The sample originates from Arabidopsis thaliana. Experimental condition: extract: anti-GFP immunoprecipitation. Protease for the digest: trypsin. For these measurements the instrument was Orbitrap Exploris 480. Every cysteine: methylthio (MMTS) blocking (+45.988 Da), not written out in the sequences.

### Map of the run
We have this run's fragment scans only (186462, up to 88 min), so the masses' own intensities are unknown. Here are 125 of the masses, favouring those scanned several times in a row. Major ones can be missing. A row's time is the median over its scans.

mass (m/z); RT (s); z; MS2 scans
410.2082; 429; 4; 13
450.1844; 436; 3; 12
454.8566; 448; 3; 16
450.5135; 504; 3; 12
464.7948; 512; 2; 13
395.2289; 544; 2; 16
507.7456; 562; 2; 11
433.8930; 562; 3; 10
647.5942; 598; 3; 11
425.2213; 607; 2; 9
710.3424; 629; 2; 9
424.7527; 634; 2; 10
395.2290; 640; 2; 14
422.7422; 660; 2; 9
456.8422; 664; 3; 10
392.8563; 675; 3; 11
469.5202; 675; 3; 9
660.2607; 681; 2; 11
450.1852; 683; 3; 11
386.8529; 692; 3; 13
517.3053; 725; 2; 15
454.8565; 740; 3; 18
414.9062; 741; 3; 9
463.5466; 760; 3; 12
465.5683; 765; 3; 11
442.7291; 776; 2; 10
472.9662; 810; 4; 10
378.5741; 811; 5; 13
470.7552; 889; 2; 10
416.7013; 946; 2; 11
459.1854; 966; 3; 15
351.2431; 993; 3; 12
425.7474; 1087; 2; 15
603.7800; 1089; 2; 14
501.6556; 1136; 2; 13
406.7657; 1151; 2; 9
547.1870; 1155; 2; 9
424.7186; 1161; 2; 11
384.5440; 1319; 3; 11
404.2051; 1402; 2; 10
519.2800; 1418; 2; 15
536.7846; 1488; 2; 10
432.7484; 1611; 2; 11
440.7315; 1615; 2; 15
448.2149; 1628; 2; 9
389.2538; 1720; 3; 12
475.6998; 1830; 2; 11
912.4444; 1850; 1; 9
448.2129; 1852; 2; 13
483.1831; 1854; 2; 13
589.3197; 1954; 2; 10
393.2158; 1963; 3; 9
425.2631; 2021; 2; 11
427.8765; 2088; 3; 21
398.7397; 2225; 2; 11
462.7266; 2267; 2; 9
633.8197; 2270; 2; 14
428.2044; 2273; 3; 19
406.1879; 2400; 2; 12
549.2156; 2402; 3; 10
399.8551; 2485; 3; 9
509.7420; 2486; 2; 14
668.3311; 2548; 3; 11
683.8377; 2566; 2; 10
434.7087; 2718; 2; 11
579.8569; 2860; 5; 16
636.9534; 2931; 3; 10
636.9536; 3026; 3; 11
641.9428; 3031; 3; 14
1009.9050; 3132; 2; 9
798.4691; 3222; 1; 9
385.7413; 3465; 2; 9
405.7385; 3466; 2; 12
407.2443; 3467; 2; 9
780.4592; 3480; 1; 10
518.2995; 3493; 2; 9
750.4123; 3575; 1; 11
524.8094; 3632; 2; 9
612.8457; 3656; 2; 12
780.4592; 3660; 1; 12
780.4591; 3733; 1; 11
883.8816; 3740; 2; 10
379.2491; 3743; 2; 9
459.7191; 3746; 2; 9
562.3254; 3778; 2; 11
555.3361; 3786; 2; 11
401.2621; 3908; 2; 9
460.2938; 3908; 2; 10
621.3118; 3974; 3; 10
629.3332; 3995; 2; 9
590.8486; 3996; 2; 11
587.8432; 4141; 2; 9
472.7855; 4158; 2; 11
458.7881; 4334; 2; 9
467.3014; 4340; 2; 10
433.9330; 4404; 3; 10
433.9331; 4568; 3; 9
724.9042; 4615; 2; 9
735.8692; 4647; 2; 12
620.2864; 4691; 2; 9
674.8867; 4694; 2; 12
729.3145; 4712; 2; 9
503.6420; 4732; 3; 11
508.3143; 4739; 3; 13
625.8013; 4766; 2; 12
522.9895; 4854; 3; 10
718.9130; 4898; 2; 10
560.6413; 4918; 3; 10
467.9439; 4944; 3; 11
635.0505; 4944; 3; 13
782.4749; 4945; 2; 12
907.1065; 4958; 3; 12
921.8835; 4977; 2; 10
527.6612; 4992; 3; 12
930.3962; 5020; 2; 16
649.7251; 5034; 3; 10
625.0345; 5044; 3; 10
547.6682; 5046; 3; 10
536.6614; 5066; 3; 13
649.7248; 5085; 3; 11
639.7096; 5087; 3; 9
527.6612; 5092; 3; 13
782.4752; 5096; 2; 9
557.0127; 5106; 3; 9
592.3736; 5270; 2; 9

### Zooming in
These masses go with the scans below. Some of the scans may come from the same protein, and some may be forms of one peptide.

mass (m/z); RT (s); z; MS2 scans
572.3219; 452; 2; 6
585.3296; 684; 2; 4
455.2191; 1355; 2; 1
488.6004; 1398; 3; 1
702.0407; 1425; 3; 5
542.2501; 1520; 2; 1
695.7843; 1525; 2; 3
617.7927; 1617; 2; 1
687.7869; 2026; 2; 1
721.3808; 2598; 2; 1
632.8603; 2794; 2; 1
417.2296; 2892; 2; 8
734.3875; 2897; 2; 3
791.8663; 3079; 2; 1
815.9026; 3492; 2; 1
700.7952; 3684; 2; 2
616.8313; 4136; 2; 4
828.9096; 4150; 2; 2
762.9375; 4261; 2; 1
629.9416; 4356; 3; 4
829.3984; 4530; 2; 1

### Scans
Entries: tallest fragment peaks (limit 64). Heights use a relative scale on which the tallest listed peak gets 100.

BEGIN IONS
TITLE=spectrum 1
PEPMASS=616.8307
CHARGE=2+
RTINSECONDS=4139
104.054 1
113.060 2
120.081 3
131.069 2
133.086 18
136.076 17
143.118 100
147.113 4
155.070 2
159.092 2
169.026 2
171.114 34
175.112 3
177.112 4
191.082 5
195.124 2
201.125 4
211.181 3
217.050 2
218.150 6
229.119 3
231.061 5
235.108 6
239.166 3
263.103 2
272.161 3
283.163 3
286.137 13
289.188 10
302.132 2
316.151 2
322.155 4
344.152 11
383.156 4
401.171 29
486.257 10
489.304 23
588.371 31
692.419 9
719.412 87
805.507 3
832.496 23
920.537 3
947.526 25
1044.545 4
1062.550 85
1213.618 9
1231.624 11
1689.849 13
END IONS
Putative IDs:
#1 GIDDIMVSLAAK | 99%
Ion assignments: 104.054 [Imm-M]; 143.118 [a2]; 147.113 [y1]; 171.114 [b2]; 201.125 [y2-17]; 218.150 [y2]; 229.119 [int(ID)]; 231.061 [int(DD)]; 272.161 [y3-17]; 286.137 [b3]; 289.188 [y3]; 383.156 [b4-18]; 401.171 [b4]; 489.304 [y5]; 588.371 [y6]; 719.412 [y7]; 832.496 [y8]; 947.526 [y9]; 1044.545 [y10-18]; 1062.550 [y10]

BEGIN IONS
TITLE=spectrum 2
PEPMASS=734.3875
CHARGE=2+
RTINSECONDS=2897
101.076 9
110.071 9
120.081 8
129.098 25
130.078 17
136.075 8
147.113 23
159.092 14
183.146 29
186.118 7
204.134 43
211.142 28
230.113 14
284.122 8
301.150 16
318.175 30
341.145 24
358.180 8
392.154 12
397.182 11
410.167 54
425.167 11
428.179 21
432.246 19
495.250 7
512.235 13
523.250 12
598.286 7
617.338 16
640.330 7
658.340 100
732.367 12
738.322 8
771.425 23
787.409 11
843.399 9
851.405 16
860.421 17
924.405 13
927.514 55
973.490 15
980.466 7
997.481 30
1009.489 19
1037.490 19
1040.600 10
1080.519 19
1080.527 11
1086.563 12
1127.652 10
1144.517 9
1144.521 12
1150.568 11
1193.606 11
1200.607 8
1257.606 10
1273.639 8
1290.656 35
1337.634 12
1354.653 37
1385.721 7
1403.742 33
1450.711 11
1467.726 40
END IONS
Putative IDs:
#1 (+26.02)-EGQSIGVIPEGIDK | 90%
Ion assignments: 147.113 [y1]; 284.122 [int(PEG)]; 341.145 [b3]; 410.167 [b4-18]; 428.179 [b4]; 432.246 [y4]; 512.235 [int(PEGID)]; 523.250 [b5-18]; 598.286 [b6]; 640.330 [y6-18]; 658.340 [y6]; 771.425 [y7]; 927.514 [y9]; 1040.600 [y10]

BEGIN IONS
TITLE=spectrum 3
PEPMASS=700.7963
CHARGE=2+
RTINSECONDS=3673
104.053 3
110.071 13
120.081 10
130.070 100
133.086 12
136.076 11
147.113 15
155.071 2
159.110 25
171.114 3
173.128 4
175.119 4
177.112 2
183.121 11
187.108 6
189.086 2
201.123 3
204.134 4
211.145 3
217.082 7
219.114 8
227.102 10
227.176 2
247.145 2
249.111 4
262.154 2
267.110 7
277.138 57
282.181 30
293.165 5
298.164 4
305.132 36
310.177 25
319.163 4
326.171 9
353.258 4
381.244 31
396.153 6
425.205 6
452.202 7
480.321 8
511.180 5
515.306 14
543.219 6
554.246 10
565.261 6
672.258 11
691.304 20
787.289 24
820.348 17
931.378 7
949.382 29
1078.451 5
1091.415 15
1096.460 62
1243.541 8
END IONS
Putative IDs:
#1 (+26.02)-MFFEEHEDYK | 75%
Ion assignments: 104.053 [Imm-M]; 110.071 [Imm-H]; 120.081 [Imm-F]; 130.070 [a1]; 136.076 [Imm-Y]; 147.113 [y1]; 267.110 [int(EH)]; 277.138 [a2]; 305.132 [b2]; 310.177 [y2]; 396.153 [int(EEH)]; 425.205 [y3]; 452.202 [b3]; 511.180 [int(EHED)]; 543.219 [int(FEEH)]; 554.246 [y4]; 691.304 [y5]; 820.348 [y6]; 931.378 [y7-18]; 949.382 [y7]; 1078.451 [y8-18]; 1091.415 [b8]; 1096.460 [y8]

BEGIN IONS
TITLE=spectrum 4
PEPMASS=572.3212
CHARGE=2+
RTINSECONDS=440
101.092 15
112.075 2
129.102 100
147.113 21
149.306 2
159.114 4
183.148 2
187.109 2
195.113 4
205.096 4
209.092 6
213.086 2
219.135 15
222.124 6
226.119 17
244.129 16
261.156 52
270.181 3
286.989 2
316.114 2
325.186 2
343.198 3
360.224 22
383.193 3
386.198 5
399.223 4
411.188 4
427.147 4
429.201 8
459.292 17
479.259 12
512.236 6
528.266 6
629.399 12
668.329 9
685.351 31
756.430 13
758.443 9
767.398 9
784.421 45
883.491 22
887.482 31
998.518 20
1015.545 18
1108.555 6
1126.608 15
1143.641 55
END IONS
Putative IDs:
#1 KQEEGIVVNK | 99%
Ion assignments: 129.102 [y1-18]; 147.113 [y1]; 244.129 [y2-17]; 261.156 [y2]; 270.181 [int(GIV)]; 316.114 [int(EEG)]; 343.198 [y3-17]; 360.224 [y3]; 386.198 [b3]; 399.223 [int(EGIV)]; 429.201 [int(EEGI)]; 459.292 [y4]; 629.399 [y6]; 668.329 [b6-17]; 685.351 [b6]; 756.430 [a7]; 758.443 [y7]; 767.398 [b7-17]; 784.421 [b7]; 883.491 [b8]; 887.482 [y8]; 998.518 [y9-17]; 1015.545 [y9]; 1143.641 [precursor]

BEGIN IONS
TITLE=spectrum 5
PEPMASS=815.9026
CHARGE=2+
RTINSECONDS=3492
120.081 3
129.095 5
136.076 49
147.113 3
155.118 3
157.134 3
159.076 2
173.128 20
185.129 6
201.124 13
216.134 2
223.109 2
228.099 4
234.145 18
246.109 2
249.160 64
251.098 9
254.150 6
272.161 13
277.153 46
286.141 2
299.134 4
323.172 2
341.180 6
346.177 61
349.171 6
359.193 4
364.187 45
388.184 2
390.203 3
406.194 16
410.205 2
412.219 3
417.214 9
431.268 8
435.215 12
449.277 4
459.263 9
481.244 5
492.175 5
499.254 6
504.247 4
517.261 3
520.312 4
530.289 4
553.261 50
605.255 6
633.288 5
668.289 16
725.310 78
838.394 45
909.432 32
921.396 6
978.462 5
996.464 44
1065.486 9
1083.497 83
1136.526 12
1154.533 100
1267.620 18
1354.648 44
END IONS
Putative IDs:
#1 LYSIASSAIGDFGDSK | 99%
Ion assignments: 120.081 [Imm-F]; 136.076 [Imm-Y]; 147.113 [y1]; 157.134 [int(IA-28)]; 159.076 [int(AS)]; 173.128 [int(SI-28)]; 185.129 [int(IA)]; 201.124 [int(SI)]; 216.134 [y2-18]; 228.099 [int(ASS-18)]; 234.145 [y2]; 246.109 [int(ASS)]; 249.160 [a2]; 254.150 [int(SIA-18)]; 272.161 [int(SIA)]; 277.153 [b2]; 286.141 [int(IGD)]; 346.177 [b3-18]; 349.171 [y3]; 359.193 [int(SIAS)]; 364.187 [b3]; 388.184 [y4-18]; 406.194 [y4]; 459.263 [b4-18]; 553.261 [y5]; 668.289 [y6]; 725.310 [y7]; 838.394 [y8]; 909.432 [y9]; 978.462 [y10-18]; 996.464 [y10]; 1065.486 [y11-18]; 1083.497 [y11]; 1136.526 [y12-18]; 1154.533 [y12]; 1267.620 [y13]; 1354.648 [y14]

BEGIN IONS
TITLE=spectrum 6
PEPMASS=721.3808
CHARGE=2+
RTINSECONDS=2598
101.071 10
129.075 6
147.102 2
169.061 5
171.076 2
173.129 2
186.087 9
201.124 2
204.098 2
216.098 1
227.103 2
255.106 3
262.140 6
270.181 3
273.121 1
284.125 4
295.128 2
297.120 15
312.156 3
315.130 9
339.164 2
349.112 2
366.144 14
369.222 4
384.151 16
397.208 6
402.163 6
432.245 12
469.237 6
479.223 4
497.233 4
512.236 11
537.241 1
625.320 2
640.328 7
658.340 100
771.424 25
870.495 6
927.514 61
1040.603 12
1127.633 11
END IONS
Compared with scan 2, this peptide measures about 26.01 Da lighter. Recurring here: that scan's y4, y6, y7, y9 and y10. Moved by the same mass: that scan's b3 to 315.130, b4 to 402.163.
Putative IDs:
#1 EGQSIGVIPEGIDK | 99%
Ion assignments: 101.071 [Imm-Q]; 169.061 [b2-18]; 173.129 [int(SI-28)]; 186.087 [int(GQ)]; 201.124 [int(SI)]; 216.098 [int(QS)]; 227.103 [int(PE)]; 262.140 [y2]; 270.181 [int(IGV)]; 273.121 [int(GQS)]; 284.125 [int(PEG)]; 297.120 [b3-18]; 315.130 [b3]; 384.151 [b4-18]; 397.208 [int(IPEG)]; 402.163 [b4]; 432.245 [y4]; 497.233 [b5-18]; 512.236 [int(PEGID)]; 640.328 [y6-18]; 658.340 [y6]; 771.424 [y7]; 870.495 [y8]; 927.514 [y9]; 1040.603 [y10]; 1127.633 [y11]

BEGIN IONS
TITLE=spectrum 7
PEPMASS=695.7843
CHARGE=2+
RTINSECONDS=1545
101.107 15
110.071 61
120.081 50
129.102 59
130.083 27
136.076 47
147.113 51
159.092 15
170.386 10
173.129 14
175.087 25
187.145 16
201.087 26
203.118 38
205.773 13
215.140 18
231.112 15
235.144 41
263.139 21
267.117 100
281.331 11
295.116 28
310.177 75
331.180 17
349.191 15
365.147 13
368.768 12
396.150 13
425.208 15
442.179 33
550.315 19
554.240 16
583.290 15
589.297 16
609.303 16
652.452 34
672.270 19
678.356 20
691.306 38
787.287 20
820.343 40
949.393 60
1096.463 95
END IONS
Putative IDs:
#1 M(+15.99)FFEEHEDYK | 99%
Ion assignments: 101.107 [Imm-K]; 110.071 [Imm-H]; 120.081 [Imm-F]; 129.102 [y1-18]; 136.076 [Imm-Y]; 147.113 [y1]; 231.112 [b2-64]; 267.117 [a2]; 295.116 [b2]; 310.177 [y2]; 396.150 [int(EEH)]; 425.208 [y3]; 442.179 [b3]; 554.240 [y4]; 691.306 [y5]; 820.343 [y6]; 949.393 [y7]; 1096.463 [y8]

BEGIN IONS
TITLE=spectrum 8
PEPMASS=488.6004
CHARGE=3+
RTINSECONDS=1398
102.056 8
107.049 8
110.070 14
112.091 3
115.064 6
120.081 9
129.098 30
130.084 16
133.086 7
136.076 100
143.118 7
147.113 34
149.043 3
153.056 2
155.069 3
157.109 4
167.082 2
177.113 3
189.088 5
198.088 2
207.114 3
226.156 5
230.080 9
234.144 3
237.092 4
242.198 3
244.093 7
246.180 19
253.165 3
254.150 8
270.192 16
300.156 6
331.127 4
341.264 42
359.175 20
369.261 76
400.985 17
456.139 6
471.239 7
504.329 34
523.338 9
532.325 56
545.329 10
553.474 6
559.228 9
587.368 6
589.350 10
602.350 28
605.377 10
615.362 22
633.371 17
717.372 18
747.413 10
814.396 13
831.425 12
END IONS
Putative IDs:
#1 RLVYTNDGGEIVK | 99%
Ion assignments: 102.056 [Imm-E]; 130.084 [y1-17]; 136.076 [Imm-Y]; 147.113 [y1]; 242.198 [a2]; 244.093 [int(GGE)]; 246.180 [y2]; 253.165 [b2-17]; 270.192 [b2]; 300.156 [int(GEI)]; 331.127 [int(TND)]; 341.264 [a3]; 369.261 [b3]; 504.329 [a4]; 532.325 [b4]; 545.329 [y5]; 602.350 [y6]; 605.377 [a5]; 615.362 [b5-18]; 633.371 [b5]; 717.372 [y7]; 747.413 [b6]; 814.396 [y8-17]; 831.425 [y8]

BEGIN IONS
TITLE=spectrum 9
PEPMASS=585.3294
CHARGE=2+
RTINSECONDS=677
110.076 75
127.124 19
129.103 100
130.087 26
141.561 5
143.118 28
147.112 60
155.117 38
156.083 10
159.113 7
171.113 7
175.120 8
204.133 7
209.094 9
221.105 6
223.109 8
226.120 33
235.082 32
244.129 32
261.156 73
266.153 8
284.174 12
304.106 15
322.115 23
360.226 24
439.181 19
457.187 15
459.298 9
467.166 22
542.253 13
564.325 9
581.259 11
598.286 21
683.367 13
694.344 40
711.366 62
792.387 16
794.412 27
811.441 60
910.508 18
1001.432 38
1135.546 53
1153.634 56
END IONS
Against scan 4, the neutral mass is about 26.02 Da heavier. Shared peaks include scan 4's y1, y2, y3 and y4. Moved by the same mass: that scan's b6 to 711.366.
Putative IDs:
#1 (+26.02)-KQEEGIVVNK | 90%
Ion assignments: 127.124 [a1]; 129.103 [y1-18]; 130.087 [y1-17]; 147.112 [y1]; 155.117 [b1]; 244.129 [y2-17]; 261.156 [y2]; 266.153 [b2-17]; 360.226 [y3]; 459.298 [y4]; 581.259 [b5-17]; 598.286 [b5]; 683.367 [a6]; 694.344 [b6-17]; 711.366 [b6]

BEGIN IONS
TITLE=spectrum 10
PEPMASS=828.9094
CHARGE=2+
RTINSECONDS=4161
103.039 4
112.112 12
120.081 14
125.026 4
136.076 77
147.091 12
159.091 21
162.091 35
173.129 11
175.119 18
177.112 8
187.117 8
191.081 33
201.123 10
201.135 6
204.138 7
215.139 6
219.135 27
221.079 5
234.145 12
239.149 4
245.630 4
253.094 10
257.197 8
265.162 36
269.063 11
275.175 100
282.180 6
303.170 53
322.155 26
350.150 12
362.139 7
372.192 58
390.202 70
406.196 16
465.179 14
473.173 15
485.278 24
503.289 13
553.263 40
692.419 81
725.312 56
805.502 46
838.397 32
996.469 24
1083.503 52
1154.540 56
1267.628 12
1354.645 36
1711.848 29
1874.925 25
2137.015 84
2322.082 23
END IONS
Compared with scan 5, the neutral mass is about 26.01 Da heavier. Recurring here: scan 5's y5, y7, y8, y10, y11, y12, y13 and y14. Moved by the same mass: that scan's b2 to 303.170, b3 to 390.202.
Putative IDs:
#1 (+26.02)-LYSIASSAIGDFGDSK | 85%
Ion assignments: 112.112 [a1]; 120.081 [Imm-F]; 136.076 [Imm-Y]; 173.129 [int(SI-28)]; 201.123 [int(SI)]; 234.145 [y2]; 275.175 [a2]; 303.170 [b2]; 372.192 [b3-18]; 390.202 [b3]; 406.196 [y4]; 485.278 [b4-18]; 503.289 [b4]; 553.263 [y5]; 725.312 [y7]; 838.397 [y8]; 996.469 [y10]; 1083.503 [y11]; 1154.540 [y12]; 1267.628 [y13]; 1354.645 [y14]

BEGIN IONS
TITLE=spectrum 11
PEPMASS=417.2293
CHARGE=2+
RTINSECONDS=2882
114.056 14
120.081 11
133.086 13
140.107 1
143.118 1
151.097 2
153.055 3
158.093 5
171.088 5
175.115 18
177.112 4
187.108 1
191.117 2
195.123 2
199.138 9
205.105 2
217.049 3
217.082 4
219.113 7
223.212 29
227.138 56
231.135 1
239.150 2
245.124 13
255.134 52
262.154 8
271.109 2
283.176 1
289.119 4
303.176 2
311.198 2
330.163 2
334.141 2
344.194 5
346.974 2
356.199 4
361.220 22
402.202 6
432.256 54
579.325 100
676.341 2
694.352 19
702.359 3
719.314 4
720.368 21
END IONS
Putative IDs:
#1 (+26.02)-LDFAVSR | 85%
Ion assignments: 120.081 [Imm-F]; 140.107 [b1]; 158.093 [y1-17]; 187.108 [int(VS)]; 191.117 [int(FA-28)]; 219.113 [int(FA)]; 227.138 [a2]; 245.124 [y2-17]; 255.134 [b2]; 262.154 [y2]; 334.141 [int(DFA)]; 344.194 [y3-17]; 361.220 [y3]; 402.202 [b3]; 432.256 [y4]; 579.325 [y5]; 676.341 [y6-18]; 694.352 [y6]

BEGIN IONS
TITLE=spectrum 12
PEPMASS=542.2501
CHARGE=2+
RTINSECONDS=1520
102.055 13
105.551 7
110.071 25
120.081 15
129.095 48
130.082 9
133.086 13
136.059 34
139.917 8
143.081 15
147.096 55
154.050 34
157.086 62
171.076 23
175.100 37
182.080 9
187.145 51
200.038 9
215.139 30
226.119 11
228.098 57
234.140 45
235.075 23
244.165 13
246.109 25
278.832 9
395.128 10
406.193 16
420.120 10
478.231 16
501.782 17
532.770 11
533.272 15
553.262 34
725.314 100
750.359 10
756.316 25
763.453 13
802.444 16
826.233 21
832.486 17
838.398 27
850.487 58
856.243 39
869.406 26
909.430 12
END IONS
Relative to scan 5, the neutral mass is about 547.31 Da lighter. Recurring here: scan 5's y4, y5, y7, y8 and y9.
Putative IDs:
#1 SSAIGDFGDSK | 99%
Ion assignments: 120.081 [Imm-F]; 228.098 [b3-18]; 246.109 [b3]; 406.193 [y4]; 553.262 [y5]; 725.314 [y7]; 838.398 [y8]; 909.430 [y9]

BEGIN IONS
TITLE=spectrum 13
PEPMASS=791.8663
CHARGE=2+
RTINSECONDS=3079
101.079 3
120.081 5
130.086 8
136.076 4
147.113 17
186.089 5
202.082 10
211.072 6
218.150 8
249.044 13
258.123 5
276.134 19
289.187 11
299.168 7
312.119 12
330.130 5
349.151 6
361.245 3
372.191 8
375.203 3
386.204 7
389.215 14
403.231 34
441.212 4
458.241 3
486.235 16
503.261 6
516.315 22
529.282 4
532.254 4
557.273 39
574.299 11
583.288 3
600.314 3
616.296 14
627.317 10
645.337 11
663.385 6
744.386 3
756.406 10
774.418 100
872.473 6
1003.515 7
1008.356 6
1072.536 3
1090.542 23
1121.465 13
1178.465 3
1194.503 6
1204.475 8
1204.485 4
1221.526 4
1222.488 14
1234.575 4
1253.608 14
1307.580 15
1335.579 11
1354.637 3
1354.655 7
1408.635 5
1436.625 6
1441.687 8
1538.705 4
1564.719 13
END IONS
Putative IDs:
#1 SNFLCDLKPGDEAK | 70%
Ion assignments: 120.081 [Imm-F]; 130.086 [y1-17]; 147.113 [y1]; 202.082 [b2]; 218.150 [y2]; 349.151 [b3]; 616.296 [y6]; 744.386 [y7]; 1234.575 [y11]; 1436.625 [b13]

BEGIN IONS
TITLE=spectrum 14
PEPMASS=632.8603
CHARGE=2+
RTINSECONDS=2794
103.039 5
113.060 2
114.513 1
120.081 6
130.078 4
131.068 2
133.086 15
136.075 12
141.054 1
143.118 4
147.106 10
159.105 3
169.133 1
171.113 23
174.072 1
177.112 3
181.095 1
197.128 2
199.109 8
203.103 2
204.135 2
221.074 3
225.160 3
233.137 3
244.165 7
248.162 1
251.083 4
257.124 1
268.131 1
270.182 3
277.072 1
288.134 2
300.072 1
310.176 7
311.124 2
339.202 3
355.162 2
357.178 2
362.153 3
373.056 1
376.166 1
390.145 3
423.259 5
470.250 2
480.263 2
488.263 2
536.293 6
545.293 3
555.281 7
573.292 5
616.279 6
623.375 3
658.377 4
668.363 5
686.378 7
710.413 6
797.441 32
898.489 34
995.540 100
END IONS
Putative IDs:
#1 LGVPTSSSLLYK | 99%
Ion assignments: 136.075 [Imm-Y]; 143.118 [a2]; 169.133 [int(VP-28)]; 171.113 [b2]; 181.095 [int(PT-18)]; 197.128 [int(VP)]; 199.109 [int(PT)]; 270.182 [b3]; 310.176 [y2]; 423.259 [y3]; 573.292 [int(PTSSSL)]; 623.375 [y5]; 710.413 [y6]; 797.441 [y7]; 898.489 [y8]; 995.540 [y9]

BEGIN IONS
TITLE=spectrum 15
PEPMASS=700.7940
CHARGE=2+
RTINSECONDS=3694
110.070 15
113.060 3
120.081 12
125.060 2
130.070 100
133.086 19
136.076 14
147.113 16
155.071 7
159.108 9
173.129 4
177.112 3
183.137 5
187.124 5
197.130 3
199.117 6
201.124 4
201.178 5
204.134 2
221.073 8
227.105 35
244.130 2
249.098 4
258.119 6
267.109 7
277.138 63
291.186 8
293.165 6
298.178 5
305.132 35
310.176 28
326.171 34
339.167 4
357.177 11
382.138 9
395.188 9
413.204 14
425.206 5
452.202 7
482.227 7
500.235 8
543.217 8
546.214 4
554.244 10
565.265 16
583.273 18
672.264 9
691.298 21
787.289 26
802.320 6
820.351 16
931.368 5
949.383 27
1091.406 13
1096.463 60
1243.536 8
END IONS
Against scan 7, this peptide measures about 10.02 Da heavier. Recurring here: that scan's y1, y2, y3, y4, y5, y6, y7 and y8. Moved by the same mass: scan 7's b2 to 305.132, b3 to 452.202.
Putative IDs:
#1 (+26.02)-MFFEEHEDYK | 75%
Ion assignments: 110.070 [Imm-H]; 120.081 [Imm-F]; 130.070 [a1]; 136.076 [Imm-Y]; 147.113 [y1]; 249.098 [int(EH-18)]; 267.109 [int(EH)]; 277.138 [a2]; 305.132 [b2]; 310.176 [y2]; 382.138 [int(HED)]; 425.206 [y3]; 452.202 [b3]; 543.217 [int(FEEH)]; 546.214 [b8^2+]; 554.244 [y4]; 691.298 [y5]; 820.351 [y6]; 931.368 [y7-18]; 949.383 [y7]; 1091.406 [b8]; 1096.463 [y8]; 1243.536 [y9]

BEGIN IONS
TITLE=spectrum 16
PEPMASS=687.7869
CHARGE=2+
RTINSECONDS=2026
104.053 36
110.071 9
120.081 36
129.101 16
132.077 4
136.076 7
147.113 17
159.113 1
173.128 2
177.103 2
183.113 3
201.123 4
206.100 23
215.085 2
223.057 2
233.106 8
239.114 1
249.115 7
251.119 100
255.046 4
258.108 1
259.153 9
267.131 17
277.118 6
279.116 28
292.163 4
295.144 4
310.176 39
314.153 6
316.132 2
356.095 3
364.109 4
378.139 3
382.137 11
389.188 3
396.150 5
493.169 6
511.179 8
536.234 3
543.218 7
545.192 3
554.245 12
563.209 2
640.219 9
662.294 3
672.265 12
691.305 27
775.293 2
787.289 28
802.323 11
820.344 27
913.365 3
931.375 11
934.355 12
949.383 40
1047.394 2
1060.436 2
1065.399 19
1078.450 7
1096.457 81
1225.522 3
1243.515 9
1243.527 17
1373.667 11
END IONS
Relative to scan 7, this peptide measures about 15.99 Da lighter. Shared peaks include scan 7's y1, y2, y4, y5, y6, y7 and y8. Shifted by that mass: that scan's b2 to 279.116.
Putative IDs:
#1 MFFEEHEDYK | 99%
Ion assignments: 104.053 [Imm-M]; 110.071 [Imm-H]; 120.081 [Imm-F]; 129.101 [y1-18]; 136.076 [Imm-Y]; 147.113 [y1]; 251.119 [a2]; 277.118 [int(FE)]; 279.116 [b2]; 292.163 [y2-18]; 295.144 [int(FF)]; 310.176 [y2]; 378.139 [int(EEH-18)]; 382.137 [int(HED)]; 396.150 [int(EEH)]; 511.179 [int(EHED)]; 536.234 [y4-18]; 543.218 [int(FEEH)]; 554.245 [y4]; 691.305 [y5]; 820.344 [y6]; 931.375 [y7-18]; 949.383 [y7]; 1047.394 [b8-18]; 1065.399 [b8]; 1078.450 [y8-18]; 1096.457 [y8]; 1225.522 [y9-18]; 1243.527 [y9]

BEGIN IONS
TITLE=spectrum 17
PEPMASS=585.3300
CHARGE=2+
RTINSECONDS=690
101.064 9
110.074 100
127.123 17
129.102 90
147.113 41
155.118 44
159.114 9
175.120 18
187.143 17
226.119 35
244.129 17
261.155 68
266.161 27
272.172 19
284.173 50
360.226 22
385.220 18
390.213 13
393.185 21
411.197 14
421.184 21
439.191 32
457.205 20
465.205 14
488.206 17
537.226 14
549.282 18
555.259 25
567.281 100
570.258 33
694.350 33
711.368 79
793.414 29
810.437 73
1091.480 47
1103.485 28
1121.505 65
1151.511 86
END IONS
The same precursor as scan 9 and at about the same time. The peaks in common include that scan's b1, b6, y1, y2 and y3.
Putative IDs:
#1 (+26.02)-KQEEGIVVNK | 75%
Ion assignments: 127.123 [a1]; 129.102 [y1-18]; 147.113 [y1]; 155.118 [b1]; 244.129 [y2-17]; 261.155 [y2]; 360.226 [y3]; 711.368 [b6]; 793.414 [b7-17]; 810.437 [b7]

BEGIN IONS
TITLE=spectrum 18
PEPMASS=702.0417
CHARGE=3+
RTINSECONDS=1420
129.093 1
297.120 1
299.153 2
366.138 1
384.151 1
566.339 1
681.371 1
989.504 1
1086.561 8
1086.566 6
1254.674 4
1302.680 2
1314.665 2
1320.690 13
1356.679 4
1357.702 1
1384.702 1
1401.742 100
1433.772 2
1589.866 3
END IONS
Against scan 6, this peptide measures about 662.36 Da heavier. Moved by the same mass: scan 6's y6 to 1320.690 (y12 here), y7 to 1433.772 (y13 here), y9 to 1589.866 (y15 here).
Putative IDs:
#1 EGQSIGVIPEGIDKN(+0.98)GKPHK | 90%
Ion assignments: 297.120 [b3-18]; 384.151 [b4-18]; 566.339 [y5]; 681.371 [y6]; 1302.680 [y12-18]; 1320.690 [y12]; 1433.772 [y13]; 1589.866 [y15]

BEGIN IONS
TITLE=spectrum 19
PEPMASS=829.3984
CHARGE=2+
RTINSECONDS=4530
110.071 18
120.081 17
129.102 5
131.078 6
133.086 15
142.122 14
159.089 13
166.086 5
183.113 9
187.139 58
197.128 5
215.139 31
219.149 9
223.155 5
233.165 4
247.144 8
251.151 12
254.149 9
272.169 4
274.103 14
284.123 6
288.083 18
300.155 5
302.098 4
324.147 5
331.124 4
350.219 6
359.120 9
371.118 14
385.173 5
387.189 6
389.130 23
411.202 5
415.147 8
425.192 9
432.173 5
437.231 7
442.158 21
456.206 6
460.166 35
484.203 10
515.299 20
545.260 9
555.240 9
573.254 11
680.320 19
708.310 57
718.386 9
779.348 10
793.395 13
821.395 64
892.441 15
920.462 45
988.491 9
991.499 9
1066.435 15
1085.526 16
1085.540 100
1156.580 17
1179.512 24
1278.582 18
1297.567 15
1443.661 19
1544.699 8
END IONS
Putative IDs:
#1 ITGDDAPGETWHIVF | 99%
Ion assignments: 110.071 [Imm-H]; 120.081 [Imm-F]; 166.086 [y1]; 197.128 [b2-18]; 215.139 [b2]; 247.144 [y2-18]; 254.149 [b3-18]; 274.103 [int(TGD)]; 284.123 [int(DAP)]; 288.083 [int(GDD)]; 302.098 [int(DDA)]; 350.219 [int(HIV)]; 359.120 [int(GDDA)]; 385.173 [int(PGET)]; 387.189 [b4]; 389.130 [int(TGDD)]; 425.192 [int(TWH)]; 437.231 [int(WHI)]; 484.203 [b5-18]; 515.299 [y4]; 545.260 [a6]; 555.240 [b6-18]; 573.254 [b6]; 708.310 [int(PGETWH)]; 988.491 [y8]; 1085.540 [y9]; 1156.580 [y10]; 1443.661 [y13]; 1544.699 [y14]

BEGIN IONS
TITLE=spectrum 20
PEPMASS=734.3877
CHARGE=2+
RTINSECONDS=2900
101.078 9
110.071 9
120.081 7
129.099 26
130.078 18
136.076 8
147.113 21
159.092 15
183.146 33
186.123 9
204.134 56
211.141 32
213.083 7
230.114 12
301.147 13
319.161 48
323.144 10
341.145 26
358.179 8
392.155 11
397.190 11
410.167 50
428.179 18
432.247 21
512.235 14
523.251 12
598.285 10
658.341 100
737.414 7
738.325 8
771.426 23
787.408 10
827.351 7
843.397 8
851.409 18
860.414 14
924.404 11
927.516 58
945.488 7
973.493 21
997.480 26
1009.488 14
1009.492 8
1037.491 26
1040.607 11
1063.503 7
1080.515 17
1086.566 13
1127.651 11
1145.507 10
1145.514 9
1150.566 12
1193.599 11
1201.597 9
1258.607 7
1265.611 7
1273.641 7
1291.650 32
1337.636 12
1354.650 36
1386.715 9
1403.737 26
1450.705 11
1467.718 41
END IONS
Same precursor as scan 2 and at about the same time. Recurring here: scan 2's b4, b6, y1, y4, y6, y7, y9 and y10.
Putative IDs:
#1 (+26.02)-EGQSIGVIPEGIDK | 90%
Ion assignments: 147.113 [y1]; 341.145 [b3]; 410.167 [b4-18]; 428.179 [b4]; 432.247 [y4]; 512.235 [int(PEGID)]; 523.251 [b5-18]; 598.285 [b6]; 658.341 [y6]; 771.426 [y7]; 927.516 [y9]; 1040.607 [y10]

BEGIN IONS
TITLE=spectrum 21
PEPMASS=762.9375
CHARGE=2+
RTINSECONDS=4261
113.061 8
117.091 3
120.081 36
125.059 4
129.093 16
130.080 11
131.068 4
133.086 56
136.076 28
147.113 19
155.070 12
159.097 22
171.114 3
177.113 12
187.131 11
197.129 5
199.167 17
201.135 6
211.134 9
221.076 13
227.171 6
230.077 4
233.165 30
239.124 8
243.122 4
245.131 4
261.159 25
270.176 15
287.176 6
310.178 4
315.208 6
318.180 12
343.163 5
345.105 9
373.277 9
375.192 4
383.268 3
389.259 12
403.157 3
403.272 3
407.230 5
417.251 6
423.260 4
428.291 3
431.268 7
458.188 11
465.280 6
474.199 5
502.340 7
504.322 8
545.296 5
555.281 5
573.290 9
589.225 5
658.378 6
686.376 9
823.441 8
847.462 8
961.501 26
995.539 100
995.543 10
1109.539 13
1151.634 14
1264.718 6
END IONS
Compared with scan 14, the neutral mass is about 260.15 Da heavier. Shared peaks include scan 14's y2, y3 and y9. Shifted by that mass: scan 14's b2 to 431.268 (b4 here).
Putative IDs:
#1 LFLGVPTSSSLLYK | 99%
Ion assignments: 120.081 [Imm-F]; 136.076 [Imm-Y]; 147.113 [y1]; 233.165 [a2]; 261.159 [b2]; 310.178 [y2]; 318.180 [int(FLG)]; 403.272 [a4]; 417.251 [int(FLGV)]; 423.260 [y3]; 431.268 [b4]; 573.290 [int(PTSSSL)]; 995.539 [y9]; 1151.634 [y11]; 1264.718 [y12]

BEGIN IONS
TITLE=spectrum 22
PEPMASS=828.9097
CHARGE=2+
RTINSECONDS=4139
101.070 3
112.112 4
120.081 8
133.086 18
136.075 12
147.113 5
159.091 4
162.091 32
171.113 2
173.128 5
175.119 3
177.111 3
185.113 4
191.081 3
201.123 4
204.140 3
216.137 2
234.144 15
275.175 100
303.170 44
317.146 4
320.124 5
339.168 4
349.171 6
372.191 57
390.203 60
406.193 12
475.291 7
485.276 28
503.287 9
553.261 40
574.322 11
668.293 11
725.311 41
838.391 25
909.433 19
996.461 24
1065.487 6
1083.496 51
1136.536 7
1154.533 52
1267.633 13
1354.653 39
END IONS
The same precursor as scan 10 and at about the same time. Shared peaks include scan 10's y4, y5, y7, y8, y10, y11, y12 and y14.
Putative IDs:
#1 (+26.02)-LYSIASSAIGDFGDSK | 85%
Ion assignments: 112.112 [a1]; 120.081 [Imm-F]; 136.075 [Imm-Y]; 147.113 [y1]; 171.113 [int(IG)]; 173.128 [int(SI-28)]; 201.123 [int(SI)]; 216.137 [y2-18]; 234.144 [y2]; 275.175 [a2]; 303.170 [b2]; 317.146 [int(ASSA)]; 320.124 [int(GDF)]; 349.171 [y3]; 372.191 [b3-18]; 390.203 [b3]; 406.193 [y4]; 475.291 [a4]; 485.276 [b4-18]; 503.287 [b4]; 553.261 [y5]; 574.322 [b5]; 668.293 [y6]; 725.311 [y7]; 838.391 [y8]; 909.433 [y9]; 996.461 [y10]; 1065.487 [y11-18]; 1083.496 [y11]; 1154.533 [y12]; 1354.653 [y14]

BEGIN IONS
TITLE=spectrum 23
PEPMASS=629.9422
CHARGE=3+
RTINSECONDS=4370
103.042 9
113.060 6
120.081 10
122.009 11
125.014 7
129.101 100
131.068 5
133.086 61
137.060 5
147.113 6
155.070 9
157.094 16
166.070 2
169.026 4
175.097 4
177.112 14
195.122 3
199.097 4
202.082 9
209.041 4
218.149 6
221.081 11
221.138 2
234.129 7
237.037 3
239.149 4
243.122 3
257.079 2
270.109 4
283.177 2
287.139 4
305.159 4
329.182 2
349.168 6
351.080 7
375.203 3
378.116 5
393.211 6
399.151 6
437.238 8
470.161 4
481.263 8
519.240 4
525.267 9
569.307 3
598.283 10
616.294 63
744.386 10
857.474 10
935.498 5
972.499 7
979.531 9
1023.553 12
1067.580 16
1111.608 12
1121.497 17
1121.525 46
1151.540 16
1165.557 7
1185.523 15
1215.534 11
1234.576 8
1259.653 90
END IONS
Putative IDs:
#1 GVCSNFLCDLKPGDEAK | 99%
Ion assignments: 120.081 [Imm-F]; 129.101 [a2]; 147.113 [y1]; 157.094 [b2]; 218.149 [y2]; 270.109 [int(PGD)]; 283.177 [int(KPG)]; 329.182 [y3-18]; 351.080 [int(CSN)]; 375.203 [int(NFL)]; 378.116 [int(LCD)]; 399.151 [int(PGDE)]; 519.240 [y5]; 598.283 [y6-18]; 616.294 [y6]; 744.386 [y7]; 857.474 [y8]; 972.499 [y9]; 1121.497 [y10]; 1234.576 [y11]

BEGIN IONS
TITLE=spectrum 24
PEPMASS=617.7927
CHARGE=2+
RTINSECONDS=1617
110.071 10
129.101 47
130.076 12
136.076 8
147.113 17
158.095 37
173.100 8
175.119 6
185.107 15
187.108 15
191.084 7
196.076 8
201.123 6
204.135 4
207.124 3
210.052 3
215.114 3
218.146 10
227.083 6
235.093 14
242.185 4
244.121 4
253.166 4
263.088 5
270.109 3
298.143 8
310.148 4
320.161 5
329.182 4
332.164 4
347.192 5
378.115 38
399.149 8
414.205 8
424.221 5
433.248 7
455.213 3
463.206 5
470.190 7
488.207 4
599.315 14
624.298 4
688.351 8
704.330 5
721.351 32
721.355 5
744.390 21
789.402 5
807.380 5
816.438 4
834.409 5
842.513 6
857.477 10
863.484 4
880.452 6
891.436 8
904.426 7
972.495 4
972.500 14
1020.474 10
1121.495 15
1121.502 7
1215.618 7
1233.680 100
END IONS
Against scan 23, the neutral mass is about 653.23 Da lighter. Shared peaks include that scan's y1, y7, y8, y9 and y10.
Putative IDs:
#1 LCDLKPGDEAK | 99%
Ion assignments: 129.101 [y1-18]; 147.113 [y1]; 201.123 [y2-17]; 235.093 [a2]; 263.088 [b2]; 270.109 [int(PGD)]; 310.148 [b5^2+]; 329.182 [y3-18]; 347.192 [y3]; 378.115 [b3]; 399.149 [int(PGDE)]; 470.190 [int(PGDEA)]; 744.390 [y7]; 857.477 [y8]; 972.500 [y9]; 1121.495 [y10]

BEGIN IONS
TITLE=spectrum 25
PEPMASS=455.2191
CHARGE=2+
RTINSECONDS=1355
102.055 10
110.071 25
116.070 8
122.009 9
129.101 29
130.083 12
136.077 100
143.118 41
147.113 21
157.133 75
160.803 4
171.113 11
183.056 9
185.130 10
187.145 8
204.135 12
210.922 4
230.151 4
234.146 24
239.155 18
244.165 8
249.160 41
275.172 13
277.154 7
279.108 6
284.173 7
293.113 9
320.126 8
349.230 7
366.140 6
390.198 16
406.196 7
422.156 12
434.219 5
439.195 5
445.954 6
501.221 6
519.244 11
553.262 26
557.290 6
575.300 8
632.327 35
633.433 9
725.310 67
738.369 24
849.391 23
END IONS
Against scan 12, this peptide measures about 174.06 Da lighter. The peaks in common include scan 12's y4, y5 and y7.
Putative IDs:
#1 AIGDFGDSK | 99%
Ion assignments: 129.101 [y1-18]; 147.113 [y1]; 157.133 [a2]; 185.130 [b2]; 234.146 [y2]; 320.126 [int(GDF)]; 406.196 [y4]; 553.262 [y5]; 725.310 [y7]

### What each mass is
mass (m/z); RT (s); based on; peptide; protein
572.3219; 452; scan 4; KQEEGIVVNK; LFNR1
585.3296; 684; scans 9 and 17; (+26.02)-KQEEGIVVNK; LFNR1
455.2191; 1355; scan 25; AIGDFGDSK; LFNR1
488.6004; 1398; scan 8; RLVYTNDGGEIVK; LFNR1
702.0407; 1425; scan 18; EGQSIGVIPEGIDKN(+0.98)GKPHK; LFNR1
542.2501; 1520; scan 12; SSAIGDFGDSK; LFNR1
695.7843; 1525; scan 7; M(+15.99)FFEEHEDYK; LFNR1
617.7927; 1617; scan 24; LCDLKPGDEAK; LFNR1
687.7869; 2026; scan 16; MFFEEHEDYK; LFNR1
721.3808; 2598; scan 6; EGQSIGVIPEGIDK; LFNR1
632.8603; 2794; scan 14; LGVPTSSSLLYK; LFNR1
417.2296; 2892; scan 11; (+26.02)-LDFAVSR; LFNR1
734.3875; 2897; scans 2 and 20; (+26.02)-EGQSIGVIPEGIDK; LFNR1
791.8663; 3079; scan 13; SNFLCDLKPGDEAK (uncertain); LFNR1, if the peptide is right
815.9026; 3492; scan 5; LYSIASSAIGDFGDSK; LFNR1
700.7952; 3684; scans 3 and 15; (+26.02)-MFFEEHEDYK (uncertain); LFNR1, if the peptide is right
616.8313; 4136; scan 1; GIDDIMVSLAAK; LFNR1
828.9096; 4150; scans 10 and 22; (+26.02)-LYSIASSAIGDFGDSK; LFNR1
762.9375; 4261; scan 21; LFLGVPTSSSLLYK; LFNR1
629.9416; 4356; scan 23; GVCSNFLCDLKPGDEAK; LFNR1
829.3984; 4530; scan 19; ITGDDAPGETWHIVF; LFNR1

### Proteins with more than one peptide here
- Scans 1, 2, 4, 5, 6, 7, 8, 9, 10, 11, 12, 14, 16, 18, 19, 20, 21, 22, 23, 24 and 25: 15 peptides of Ferredoxin--NADP reductase, leaf isozyme 1, chloroplastic (LFNR1, Q9FKW6). These scans cover residues 68-77, 94-108, 118-137, 140-155, 163-192, 230-239, 246-259, 275-281 and 326-337 of its 360 residues. Scans 3, 13, 15 and 17 may belong here too.